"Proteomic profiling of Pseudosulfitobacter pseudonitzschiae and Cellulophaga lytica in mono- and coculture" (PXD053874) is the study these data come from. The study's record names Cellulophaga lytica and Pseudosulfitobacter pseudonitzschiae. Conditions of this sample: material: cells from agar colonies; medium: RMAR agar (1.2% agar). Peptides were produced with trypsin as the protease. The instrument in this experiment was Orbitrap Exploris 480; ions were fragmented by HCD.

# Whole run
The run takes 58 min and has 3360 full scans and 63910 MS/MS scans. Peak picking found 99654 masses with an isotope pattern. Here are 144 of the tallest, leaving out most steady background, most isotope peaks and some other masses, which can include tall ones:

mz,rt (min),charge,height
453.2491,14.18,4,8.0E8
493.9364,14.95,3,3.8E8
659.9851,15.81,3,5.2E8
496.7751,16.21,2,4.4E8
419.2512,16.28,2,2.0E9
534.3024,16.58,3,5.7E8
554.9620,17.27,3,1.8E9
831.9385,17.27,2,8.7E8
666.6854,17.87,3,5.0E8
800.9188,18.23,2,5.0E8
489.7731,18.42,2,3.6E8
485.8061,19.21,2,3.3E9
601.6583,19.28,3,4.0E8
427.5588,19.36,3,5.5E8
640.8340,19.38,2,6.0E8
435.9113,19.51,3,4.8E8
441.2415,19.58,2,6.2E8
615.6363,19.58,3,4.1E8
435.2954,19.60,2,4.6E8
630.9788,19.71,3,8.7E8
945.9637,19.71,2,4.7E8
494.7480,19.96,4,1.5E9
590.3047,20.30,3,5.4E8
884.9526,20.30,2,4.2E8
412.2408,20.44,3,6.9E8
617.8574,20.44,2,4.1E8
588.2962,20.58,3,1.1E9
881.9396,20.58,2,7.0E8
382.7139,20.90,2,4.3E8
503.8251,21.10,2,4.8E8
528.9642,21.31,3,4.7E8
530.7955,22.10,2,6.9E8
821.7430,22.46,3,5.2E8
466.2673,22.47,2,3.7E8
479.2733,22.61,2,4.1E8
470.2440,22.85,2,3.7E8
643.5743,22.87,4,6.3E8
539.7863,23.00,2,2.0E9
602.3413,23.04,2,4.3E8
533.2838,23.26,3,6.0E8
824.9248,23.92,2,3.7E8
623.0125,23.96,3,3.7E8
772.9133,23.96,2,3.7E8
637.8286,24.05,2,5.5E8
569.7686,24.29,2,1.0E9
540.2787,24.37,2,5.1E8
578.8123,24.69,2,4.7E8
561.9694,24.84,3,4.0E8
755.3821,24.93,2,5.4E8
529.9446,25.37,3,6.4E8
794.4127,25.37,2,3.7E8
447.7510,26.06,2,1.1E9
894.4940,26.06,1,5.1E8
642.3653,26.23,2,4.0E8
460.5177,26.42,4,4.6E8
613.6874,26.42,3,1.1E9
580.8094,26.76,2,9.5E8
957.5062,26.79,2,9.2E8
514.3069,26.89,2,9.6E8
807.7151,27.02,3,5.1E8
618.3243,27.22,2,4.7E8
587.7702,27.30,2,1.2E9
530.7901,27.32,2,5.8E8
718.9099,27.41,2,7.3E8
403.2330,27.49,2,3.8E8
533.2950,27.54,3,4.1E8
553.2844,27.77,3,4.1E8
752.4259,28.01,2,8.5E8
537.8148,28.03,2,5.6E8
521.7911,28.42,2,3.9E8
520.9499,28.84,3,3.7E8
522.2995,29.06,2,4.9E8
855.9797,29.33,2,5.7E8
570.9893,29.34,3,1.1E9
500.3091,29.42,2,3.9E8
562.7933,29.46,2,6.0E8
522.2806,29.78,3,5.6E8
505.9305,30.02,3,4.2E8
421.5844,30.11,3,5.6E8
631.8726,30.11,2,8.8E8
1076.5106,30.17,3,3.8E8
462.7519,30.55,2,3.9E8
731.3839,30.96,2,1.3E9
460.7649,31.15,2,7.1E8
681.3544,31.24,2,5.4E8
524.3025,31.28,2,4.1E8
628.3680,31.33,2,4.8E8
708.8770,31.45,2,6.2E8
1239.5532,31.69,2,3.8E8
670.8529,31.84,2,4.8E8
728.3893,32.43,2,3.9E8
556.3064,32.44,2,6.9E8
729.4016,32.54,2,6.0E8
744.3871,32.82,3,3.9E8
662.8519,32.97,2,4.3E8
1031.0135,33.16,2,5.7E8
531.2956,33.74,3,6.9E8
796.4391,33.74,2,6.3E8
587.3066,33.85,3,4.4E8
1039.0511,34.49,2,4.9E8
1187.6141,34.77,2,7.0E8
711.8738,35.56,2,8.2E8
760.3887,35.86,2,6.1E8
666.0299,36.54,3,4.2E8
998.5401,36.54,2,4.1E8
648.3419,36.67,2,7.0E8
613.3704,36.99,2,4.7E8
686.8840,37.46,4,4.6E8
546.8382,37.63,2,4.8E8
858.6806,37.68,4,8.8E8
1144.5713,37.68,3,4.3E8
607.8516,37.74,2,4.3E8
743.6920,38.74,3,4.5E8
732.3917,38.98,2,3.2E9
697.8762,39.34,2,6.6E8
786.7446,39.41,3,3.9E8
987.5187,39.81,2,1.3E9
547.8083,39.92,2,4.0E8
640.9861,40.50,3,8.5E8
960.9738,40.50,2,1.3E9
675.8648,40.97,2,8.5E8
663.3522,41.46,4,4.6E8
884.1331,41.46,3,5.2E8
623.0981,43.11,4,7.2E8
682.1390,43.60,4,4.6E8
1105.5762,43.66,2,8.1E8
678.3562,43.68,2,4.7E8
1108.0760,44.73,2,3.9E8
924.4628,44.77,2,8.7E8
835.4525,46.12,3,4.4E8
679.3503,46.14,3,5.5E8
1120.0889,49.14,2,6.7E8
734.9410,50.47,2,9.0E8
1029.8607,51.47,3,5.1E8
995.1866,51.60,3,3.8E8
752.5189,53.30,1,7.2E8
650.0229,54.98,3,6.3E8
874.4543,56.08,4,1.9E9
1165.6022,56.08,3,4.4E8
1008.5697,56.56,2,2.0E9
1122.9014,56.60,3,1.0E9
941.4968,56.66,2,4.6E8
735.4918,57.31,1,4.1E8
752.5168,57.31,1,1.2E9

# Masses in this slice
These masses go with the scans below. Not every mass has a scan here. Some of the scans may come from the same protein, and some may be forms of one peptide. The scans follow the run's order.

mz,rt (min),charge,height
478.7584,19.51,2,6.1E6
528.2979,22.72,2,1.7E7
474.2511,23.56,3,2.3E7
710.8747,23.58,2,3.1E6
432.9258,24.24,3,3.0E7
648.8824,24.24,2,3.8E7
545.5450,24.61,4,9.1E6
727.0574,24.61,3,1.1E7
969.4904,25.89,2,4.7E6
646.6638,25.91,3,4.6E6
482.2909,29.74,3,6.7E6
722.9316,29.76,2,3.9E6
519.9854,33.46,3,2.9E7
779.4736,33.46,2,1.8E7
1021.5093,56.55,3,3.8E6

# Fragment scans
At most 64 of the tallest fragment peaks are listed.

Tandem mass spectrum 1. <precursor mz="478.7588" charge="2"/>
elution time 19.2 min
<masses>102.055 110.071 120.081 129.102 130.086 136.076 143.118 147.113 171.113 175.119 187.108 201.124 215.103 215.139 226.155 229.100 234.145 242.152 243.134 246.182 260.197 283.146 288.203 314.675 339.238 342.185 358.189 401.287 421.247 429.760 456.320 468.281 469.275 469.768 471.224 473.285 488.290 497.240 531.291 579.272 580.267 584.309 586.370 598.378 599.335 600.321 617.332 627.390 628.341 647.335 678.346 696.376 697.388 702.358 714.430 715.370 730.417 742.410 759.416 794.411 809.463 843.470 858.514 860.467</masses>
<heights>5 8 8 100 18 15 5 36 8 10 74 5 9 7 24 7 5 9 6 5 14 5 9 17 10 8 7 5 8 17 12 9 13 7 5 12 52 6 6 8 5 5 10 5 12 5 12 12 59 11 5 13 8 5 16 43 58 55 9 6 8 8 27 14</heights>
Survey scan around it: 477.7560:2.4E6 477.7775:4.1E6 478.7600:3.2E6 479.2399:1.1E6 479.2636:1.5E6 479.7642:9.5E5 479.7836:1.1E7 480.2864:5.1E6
ID: DVDGNPLVK (fairly confident)
Peak labels:
129.102 y1-H2O
130.086 y1-NH3
147.113 y1
187.108 a2
215.103 b2
246.182 y2
421.247 y8 2+
456.320 y4
627.390 y6
742.410 y7

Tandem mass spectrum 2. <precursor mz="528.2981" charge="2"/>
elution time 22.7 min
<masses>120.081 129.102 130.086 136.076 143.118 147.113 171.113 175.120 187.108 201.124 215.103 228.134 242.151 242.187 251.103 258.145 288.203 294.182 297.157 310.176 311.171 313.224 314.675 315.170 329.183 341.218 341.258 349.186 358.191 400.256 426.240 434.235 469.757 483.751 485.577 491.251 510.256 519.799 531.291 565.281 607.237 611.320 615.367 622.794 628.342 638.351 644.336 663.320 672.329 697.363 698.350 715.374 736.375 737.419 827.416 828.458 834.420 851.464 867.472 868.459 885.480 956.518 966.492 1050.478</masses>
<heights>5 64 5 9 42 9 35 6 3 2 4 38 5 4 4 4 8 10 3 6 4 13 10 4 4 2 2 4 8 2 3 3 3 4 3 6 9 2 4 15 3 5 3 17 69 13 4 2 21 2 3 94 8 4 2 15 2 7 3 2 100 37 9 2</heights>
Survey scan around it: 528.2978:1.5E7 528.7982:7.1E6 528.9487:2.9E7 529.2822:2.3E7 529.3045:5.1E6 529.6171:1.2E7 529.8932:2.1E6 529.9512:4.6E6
ID: VAGLSPNELR (confident)
Source protein: Polysaccharide export protein (Celly_2643, F0R9W5)
Peak labels:
143.118 a2
171.113 b2
175.120 y1
201.124 int(LS)
228.134 b3
242.151 int(AGL)
258.145 int(GLS)
288.203 y2
313.224 a4
314.675 y5 2+
329.183 int(AGLS)
341.218 b4
349.186 y6-H2O 2+
358.191 y6 2+
434.235 y8-H2O 2+
469.757 y9-H2O 2+
531.291 y4
611.320 y5-NH3
628.342 y5
697.363 y6-H2O
698.350 y6-NH3
715.374 y6
828.458 y7
867.472 y8-H2O
868.459 y8-NH3
885.480 y8
956.518 y9
Another precursor seems to contribute: LKVDYDNVKSEFK [z=3] - y1 147.113, b2 242.187, y2 294.182, b3 341.258, y4 510.256, y5 638.351, y6 737.419, y7 851.464, y8 966.492

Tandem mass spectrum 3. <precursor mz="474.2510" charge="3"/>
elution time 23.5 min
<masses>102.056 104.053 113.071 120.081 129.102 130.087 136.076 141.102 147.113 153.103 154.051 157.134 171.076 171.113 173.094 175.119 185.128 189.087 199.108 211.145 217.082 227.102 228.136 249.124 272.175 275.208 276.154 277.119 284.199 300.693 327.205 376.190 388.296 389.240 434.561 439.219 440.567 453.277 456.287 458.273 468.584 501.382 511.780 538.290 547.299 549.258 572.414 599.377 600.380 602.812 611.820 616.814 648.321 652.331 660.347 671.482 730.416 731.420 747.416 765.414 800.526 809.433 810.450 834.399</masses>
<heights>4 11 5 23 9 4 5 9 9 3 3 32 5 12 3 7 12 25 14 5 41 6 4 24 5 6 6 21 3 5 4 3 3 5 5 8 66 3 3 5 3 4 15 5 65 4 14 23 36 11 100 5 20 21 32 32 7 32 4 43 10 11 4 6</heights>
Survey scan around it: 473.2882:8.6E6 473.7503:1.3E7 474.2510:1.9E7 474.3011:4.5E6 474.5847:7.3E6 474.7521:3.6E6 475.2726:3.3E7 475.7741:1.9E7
ID: TPEAGRPFNLYR (confident)
Source protein: Polysaccharide export protein (Celly_2643, F0R9W5)
Peak labels:
102.056 imm(E)
120.081 imm(F)
136.076 imm(Y)
171.113 a2
175.119 y1
199.108 b2
440.567 y11 3+
511.780 y8 2+
547.299 y9 2+
602.812 y10-H2O 2+
611.820 y10 2+
660.347 y11 2+
809.433 y6

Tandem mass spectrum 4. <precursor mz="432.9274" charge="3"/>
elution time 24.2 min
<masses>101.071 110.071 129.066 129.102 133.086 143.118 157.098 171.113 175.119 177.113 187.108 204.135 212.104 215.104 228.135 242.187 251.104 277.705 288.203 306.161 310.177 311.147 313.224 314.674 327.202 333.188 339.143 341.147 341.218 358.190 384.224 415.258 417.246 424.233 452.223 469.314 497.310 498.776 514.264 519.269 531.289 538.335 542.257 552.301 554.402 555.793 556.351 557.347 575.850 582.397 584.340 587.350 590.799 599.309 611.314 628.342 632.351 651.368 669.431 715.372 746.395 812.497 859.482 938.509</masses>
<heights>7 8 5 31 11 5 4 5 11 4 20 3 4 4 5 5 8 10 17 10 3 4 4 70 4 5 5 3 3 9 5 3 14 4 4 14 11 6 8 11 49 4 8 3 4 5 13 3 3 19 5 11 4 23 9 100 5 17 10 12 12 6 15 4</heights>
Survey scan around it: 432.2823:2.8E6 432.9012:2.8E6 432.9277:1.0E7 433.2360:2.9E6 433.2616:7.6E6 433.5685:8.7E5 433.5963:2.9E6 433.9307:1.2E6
Against scan 2, this peptide measures about 241.18 Da heavier. Shared peaks include scan 2's y1, y2, y4, y5, y5 2+, y6 and y6 2+. Moved by the same mass: that scan's b3 to 469.314 (b5 here), b4 to 582.397 (b6 here).
ID: IKVAGLSPNELR (confident)
Source protein: Polysaccharide export protein (Celly_2643, F0R9W5)
Peak labels:
101.071 int(AG-CO)
129.066 int(AG)
143.118 int(VA-CO)
171.113 int(VA)
175.119 y1
212.104 int(PN)
228.135 int(VAG)
242.187 b2
288.203 y2
306.161 y5-NH3 2+
314.674 y5 2+
341.147 int(PNE)
341.218 int(VAGL)
358.190 y6 2+
417.246 y3
469.314 b5
514.264 y4-NH3
531.289 y4
554.402 a6
582.397 b6
611.314 y5-NH3
628.342 y5
669.431 b7
715.372 y6
938.509 y9-H2O

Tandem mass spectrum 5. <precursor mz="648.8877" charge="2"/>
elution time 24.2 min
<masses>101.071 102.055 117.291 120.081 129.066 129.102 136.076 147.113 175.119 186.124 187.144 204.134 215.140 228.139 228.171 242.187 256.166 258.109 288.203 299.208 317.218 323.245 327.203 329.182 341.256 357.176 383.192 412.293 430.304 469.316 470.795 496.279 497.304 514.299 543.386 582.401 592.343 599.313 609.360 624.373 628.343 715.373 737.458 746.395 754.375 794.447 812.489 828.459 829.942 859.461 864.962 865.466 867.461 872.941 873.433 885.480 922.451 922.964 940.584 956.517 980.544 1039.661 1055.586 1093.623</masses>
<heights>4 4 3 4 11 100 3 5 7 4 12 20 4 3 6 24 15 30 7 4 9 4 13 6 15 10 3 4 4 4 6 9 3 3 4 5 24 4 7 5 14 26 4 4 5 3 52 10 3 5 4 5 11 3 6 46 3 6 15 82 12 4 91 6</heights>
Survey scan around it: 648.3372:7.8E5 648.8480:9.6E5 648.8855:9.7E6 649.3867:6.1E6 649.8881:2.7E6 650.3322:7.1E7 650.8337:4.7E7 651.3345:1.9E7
Same neutral mass as scan 4, in a different charge state and at about the same time. The peaks in common include scan 4's b2, b5, b6, y1, y2, y5 and y6.
ID: IKVAGLSPNELR (confident)
Source protein: Polysaccharide export protein (Celly_2643, F0R9W5)
Peak labels:
101.071 int(AG-CO)
102.055 imm(E)
129.066 int(AG)
175.119 y1
228.171 int(KV)
242.187 b2
288.203 y2
299.208 int(KVA)
323.245 b3-H2O
329.182 int(AGLS)
341.256 b3
357.176 int(NEL)
412.293 b4
469.316 b5
496.279 b10-H2O 2+
582.401 b6
592.343 y11 2+
628.343 y5
715.373 y6
828.459 y7
885.480 y8
956.517 y9
1055.586 y10

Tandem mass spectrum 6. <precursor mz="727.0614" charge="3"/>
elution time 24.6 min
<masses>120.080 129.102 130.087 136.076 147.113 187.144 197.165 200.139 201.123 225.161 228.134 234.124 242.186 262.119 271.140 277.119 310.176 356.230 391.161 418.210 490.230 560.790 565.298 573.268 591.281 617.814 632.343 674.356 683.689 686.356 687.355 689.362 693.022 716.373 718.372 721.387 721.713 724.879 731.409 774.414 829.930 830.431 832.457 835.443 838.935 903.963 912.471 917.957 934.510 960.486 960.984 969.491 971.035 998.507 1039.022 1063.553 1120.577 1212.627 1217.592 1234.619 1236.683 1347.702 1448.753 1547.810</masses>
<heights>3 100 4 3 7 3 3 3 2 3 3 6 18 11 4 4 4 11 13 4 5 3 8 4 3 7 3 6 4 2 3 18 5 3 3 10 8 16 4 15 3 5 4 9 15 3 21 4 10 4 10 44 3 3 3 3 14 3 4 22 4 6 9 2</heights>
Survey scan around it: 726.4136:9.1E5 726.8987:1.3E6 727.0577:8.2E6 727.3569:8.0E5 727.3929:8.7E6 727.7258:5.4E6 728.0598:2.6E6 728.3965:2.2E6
ID: LKNFEVTINGEVNRPGTYK (fairly confident)
Source protein: Polysaccharide export protein (Celly_2643, F0R9W5)
Peak labels:
120.080 imm(F)
129.102 y1-H2O
130.087 y1-NH3
136.076 imm(Y)
147.113 y1
200.139 int(IN-CO)
201.123 int(VT)
225.161 b2-NH3
228.134 int(IN)
234.124 int(NF-CO)
242.186 b2
262.119 int(NF)
277.119 int(FE)
310.176 y2
356.230 b3
391.161 int(NFE)
490.230 int(NFEV)
560.790 y10 2+
565.298 y5
617.814 y11 2+
632.343 b5
674.356 y12 2+
689.362 y18 3+
724.879 y13 2+
731.409 b6
774.414 y14 2+
829.930 y15-H2O 2+
830.431 y15-H2O 2+ M+1
832.457 b7
835.443 y7
838.935 y15 2+
903.963 y16-NH3 2+
912.471 y16 2+
934.510 y8
960.486 y17-H2O 2+
960.984 y17-NH3 2+
969.491 y17 2+
1063.553 y9
1120.577 y10
1217.592 y11-NH3
1234.619 y11
1347.702 y12
1448.753 y13
1547.810 y14

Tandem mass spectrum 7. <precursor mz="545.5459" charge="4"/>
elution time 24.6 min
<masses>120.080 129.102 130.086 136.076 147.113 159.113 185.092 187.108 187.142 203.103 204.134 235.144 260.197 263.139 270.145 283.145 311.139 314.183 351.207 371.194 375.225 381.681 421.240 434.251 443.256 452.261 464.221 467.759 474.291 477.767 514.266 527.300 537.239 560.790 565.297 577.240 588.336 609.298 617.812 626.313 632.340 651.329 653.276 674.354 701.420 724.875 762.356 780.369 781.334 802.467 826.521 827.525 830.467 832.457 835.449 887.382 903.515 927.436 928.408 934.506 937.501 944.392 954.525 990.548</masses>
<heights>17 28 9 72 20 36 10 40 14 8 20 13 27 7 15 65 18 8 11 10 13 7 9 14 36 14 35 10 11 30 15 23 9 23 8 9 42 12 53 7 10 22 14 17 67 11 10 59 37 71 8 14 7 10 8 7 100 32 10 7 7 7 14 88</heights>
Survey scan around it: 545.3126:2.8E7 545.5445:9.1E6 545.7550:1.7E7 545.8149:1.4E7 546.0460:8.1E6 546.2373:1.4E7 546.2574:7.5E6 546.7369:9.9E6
The same neutral mass as scan 6, at another charge and at about the same time. The peaks in common include that scan's y1, y5, y7, y8, y10 2+, y11 2+, y12 2+ and y13 2+.
ID: LKNFEVTINGEVNRPGTYK (confident)
Source protein: Polysaccharide export protein (Celly_2643, F0R9W5)
Peak labels:
120.080 imm(F)
129.102 y1-H2O
130.086 y1-NH3
136.076 imm(Y)
147.113 y1
467.759 y8 2+
560.790 y10 2+
565.297 y5
609.298 y11-NH3 2+
617.812 y11 2+
632.340 b5
674.354 y12 2+
724.875 y13 2+
832.457 b7
835.449 y7
934.506 y8
Another precursor seems to contribute: YFEHYFGK [z=2] - y2 204.134, b2 311.139, y4 514.266, b4 577.240, y5 651.329, y6 780.369, y7 927.436, b7 944.392

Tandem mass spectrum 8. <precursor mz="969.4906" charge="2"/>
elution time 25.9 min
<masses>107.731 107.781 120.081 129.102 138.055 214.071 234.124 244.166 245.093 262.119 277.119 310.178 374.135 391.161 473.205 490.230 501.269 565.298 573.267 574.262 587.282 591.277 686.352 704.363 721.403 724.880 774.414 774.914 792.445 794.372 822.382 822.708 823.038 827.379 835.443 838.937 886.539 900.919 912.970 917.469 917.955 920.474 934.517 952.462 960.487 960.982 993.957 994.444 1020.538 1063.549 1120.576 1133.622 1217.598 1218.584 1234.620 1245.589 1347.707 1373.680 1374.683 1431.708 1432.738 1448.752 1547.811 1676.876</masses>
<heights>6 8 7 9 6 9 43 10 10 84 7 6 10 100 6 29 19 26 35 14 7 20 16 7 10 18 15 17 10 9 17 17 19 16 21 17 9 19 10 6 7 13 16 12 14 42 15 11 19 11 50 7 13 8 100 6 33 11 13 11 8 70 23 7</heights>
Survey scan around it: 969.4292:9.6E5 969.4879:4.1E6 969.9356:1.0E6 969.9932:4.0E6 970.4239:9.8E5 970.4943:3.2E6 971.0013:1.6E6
Relative to scan 7, this peptide measures about 241.19 Da lighter. Recurring here: that scan's y5, y7, y8 and y13 2+. Shifted by that mass: that scan's b5 to 391.161 (b3 here), b7 to 591.277 (b5 here).
ID: NFEVTINGEVNRPGTYK (confident)
Source protein: Polysaccharide export protein (Celly_2643, F0R9W5)
Peak labels:
120.081 imm(F)
129.102 y1-H2O
234.124 a2
245.093 b2-NH3
262.119 b2
277.119 int(FE)
310.178 y2
374.135 b3-NH3
391.161 b3
473.205 b4-NH3
490.230 b4
565.298 y5
573.267 b5-H2O
591.277 b5
686.352 b6-H2O
704.363 b6
721.403 y6
724.880 y13 2+
774.414 y14 2+
774.914 y14 2+ M+1
835.443 y7
838.937 y15 2+
934.517 y8
960.487 precursor-H2O 2+
960.982 precursor-NH3 2+
1063.549 y9
1120.576 y10
1234.620 y11
1347.707 y12
1373.680 b12
1374.683 b12 M+1
1448.752 y13
1547.811 y14
1676.876 y15

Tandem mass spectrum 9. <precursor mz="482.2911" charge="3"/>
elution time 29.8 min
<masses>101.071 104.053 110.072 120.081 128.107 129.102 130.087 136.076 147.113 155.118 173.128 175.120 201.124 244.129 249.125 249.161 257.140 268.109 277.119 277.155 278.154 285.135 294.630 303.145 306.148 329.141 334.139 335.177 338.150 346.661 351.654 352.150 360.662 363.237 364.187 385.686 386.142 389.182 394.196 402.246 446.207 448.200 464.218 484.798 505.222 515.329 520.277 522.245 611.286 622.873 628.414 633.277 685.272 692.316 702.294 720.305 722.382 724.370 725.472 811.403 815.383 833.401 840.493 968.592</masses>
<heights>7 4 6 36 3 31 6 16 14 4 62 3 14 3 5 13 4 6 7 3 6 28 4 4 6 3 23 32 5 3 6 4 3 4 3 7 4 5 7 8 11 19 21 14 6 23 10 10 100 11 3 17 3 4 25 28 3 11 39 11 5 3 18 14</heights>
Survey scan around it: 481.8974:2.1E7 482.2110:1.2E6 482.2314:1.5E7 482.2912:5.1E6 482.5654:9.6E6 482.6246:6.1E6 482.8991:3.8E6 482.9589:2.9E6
ID: TVYIKDPIINIR (confident)
Source protein: Polysaccharide export protein (Celly_2643, F0R9W5)
Peak labels:
136.076 imm(Y)
173.128 a2
175.120 y1
201.124 b2
363.237 y6 2+
364.187 b3
402.246 y3
484.798 y8 2+
515.329 y4
520.277 int(YIKD)
622.873 y10 2+
628.414 y5
725.472 y6
840.493 y7
968.592 y8

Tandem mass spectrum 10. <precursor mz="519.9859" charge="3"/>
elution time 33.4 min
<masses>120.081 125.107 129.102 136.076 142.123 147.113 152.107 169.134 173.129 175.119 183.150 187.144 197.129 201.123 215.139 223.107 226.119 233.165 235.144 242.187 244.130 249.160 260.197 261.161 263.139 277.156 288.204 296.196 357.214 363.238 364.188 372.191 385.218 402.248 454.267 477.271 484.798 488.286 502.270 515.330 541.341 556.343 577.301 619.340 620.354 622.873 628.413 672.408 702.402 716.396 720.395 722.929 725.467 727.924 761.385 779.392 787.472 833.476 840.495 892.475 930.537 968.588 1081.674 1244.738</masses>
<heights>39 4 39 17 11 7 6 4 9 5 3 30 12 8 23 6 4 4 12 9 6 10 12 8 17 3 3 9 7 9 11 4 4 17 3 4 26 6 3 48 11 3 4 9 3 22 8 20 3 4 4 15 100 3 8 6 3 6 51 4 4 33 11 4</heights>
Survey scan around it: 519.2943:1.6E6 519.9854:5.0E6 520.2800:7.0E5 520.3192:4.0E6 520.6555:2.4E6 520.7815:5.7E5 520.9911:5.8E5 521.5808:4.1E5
Relative to scan 9, the neutral mass is about 113.08 Da heavier. Shared peaks include scan 9's y4, y5, y6, y6 2+, y7, y8, y8 2+ and y10 2+. Shifted by that mass: scan 9's b3 to 477.271 (b4 here).
ID: LTVYIKDPIINIR (confident)
Source protein: Polysaccharide export protein (Celly_2643, F0R9W5)
Peak labels:
136.076 imm(Y)
173.129 int(TV-CO)
175.119 y1
187.144 a2
197.129 b2-H2O
201.123 int(TV)
215.139 b2
235.144 int(VY-CO)
242.187 int(IK)
244.130 int(KD)
249.160 int(YI-CO)
263.139 int(VY)
277.156 int(YI)
288.204 y2
296.196 b3-H2O
357.214 int(IKD)
363.238 y6 2+
364.188 int(TVY)
385.218 y3-NH3
402.248 y3
454.267 int(IKDP)
477.271 b4
484.798 y8 2+
515.330 y4
541.341 y9 2+
622.873 y10 2+
628.413 y5
672.408 y11 2+
722.929 y12 2+
725.467 y6
833.476 b7
840.495 y7
930.537 b8
968.588 y8
1081.674 y9
1244.738 y10

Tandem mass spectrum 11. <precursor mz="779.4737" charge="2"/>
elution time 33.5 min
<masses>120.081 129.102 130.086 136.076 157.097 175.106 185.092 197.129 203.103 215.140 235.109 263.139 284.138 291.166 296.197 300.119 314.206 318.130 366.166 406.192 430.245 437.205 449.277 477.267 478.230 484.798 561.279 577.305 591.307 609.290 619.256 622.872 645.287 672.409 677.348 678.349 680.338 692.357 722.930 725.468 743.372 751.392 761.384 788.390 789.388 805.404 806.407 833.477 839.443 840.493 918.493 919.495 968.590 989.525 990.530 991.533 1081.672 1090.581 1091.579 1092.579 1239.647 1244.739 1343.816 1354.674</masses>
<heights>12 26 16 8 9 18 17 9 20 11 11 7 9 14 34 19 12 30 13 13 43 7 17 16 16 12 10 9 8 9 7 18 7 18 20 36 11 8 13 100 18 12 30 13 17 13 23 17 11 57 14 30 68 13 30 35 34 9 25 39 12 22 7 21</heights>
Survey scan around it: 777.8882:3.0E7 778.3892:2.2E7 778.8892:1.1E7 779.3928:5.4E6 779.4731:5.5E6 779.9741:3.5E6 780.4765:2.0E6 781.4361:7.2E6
Same neutral mass as scan 10, at another charge and at about the same time. Shared peaks include scan 10's y7, y8, y8 2+, y9, y10, y10 2+, y11 2+ and y12 2+.
ID: LTVYIKDPIINIR (confident)
Source protein: Polysaccharide export protein (Celly_2643, F0R9W5)
Peak labels:
136.076 imm(Y)
197.129 b2-H2O
215.140 b2
296.197 b3-H2O
314.206 b3
449.277 a4
477.267 b4
484.798 y8 2+
622.872 y10 2+
672.409 y11 2+
722.930 y12 2+
725.468 y6
833.477 b7
840.493 y7
968.590 y8
1081.672 y9
1244.739 y10
1343.816 y11
Another precursor seems to contribute: TTDFTALQSLADSGK [z=2] - b2 203.103, y3 291.166, b3 318.130, y4 406.192, y7 677.348, y8 805.404, y9 918.493, y10 989.525, y11 1090.581

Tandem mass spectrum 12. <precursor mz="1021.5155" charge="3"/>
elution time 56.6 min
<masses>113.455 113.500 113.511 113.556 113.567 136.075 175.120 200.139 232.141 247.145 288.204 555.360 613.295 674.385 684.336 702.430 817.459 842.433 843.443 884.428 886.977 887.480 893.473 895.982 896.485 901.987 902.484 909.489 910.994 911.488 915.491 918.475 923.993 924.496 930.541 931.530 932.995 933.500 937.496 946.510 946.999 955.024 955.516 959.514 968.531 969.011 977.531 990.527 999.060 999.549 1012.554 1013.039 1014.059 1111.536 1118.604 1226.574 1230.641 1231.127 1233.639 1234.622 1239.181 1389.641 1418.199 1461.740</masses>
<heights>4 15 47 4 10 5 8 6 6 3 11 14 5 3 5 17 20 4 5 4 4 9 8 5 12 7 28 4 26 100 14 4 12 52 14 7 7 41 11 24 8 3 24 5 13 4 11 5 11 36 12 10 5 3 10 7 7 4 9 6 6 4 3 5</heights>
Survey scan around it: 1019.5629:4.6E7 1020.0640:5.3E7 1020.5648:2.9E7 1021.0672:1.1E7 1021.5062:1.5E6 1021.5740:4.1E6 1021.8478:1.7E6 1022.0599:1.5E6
ID: GAQEGGIAAEQVDYLVDLDGMIDFPILGR (confident)
Source protein: Polysaccharide export protein (Celly_2643, F0R9W5)
Peak labels:
136.075 imm(Y)
175.120 y1
232.141 y2
555.360 y5
613.295 b7
684.336 b8
702.430 y6
817.459 y7
930.541 y8
1111.536 b12
1118.604 y10
1226.574 b13
1233.639 y11
1389.641 b14
1461.740 y13

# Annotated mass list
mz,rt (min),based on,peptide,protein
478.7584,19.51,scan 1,DVDGNPLVK,-
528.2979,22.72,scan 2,VAGLSPNELR,Polysaccharide export protein (F0R9W5)
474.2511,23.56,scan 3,TPEAGRPFNLYR,Polysaccharide export protein (F0R9W5)
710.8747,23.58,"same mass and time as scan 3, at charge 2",TPEAGRPFNLYR,Polysaccharide export protein (F0R9W5)
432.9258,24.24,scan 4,IKVAGLSPNELR,Polysaccharide export protein (F0R9W5)
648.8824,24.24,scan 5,IKVAGLSPNELR,Polysaccharide export protein (F0R9W5)
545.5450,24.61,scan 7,LKNFEVTINGEVNRPGTYK,Polysaccharide export protein (F0R9W5)
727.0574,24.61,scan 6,LKNFEVTINGEVNRPGTYK,Polysaccharide export protein (F0R9W5)
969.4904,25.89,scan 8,NFEVTINGEVNRPGTYK,Polysaccharide export protein (F0R9W5)
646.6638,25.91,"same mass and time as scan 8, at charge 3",NFEVTINGEVNRPGTYK,Polysaccharide export protein (F0R9W5)
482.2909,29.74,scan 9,TVYIKDPIINIR,Polysaccharide export protein (F0R9W5)
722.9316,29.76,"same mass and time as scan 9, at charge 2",TVYIKDPIINIR,Polysaccharide export protein (F0R9W5)
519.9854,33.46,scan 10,LTVYIKDPIINIR,Polysaccharide export protein (F0R9W5)
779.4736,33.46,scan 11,LTVYIKDPIINIR,Polysaccharide export protein (F0R9W5)
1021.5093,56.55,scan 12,GAQEGGIAAEQVDYLVDLDGMIDFPILGR,Polysaccharide export protein (F0R9W5)

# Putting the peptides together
- Scans 2, 3, 4, 5, 6, 7, 8, 9, 10, 11 and 12: 8 peptides of Polysaccharide export protein (Celly_2643, F0R9W5). These scans cover residues 65-117 and 124-155 of its 257 residues.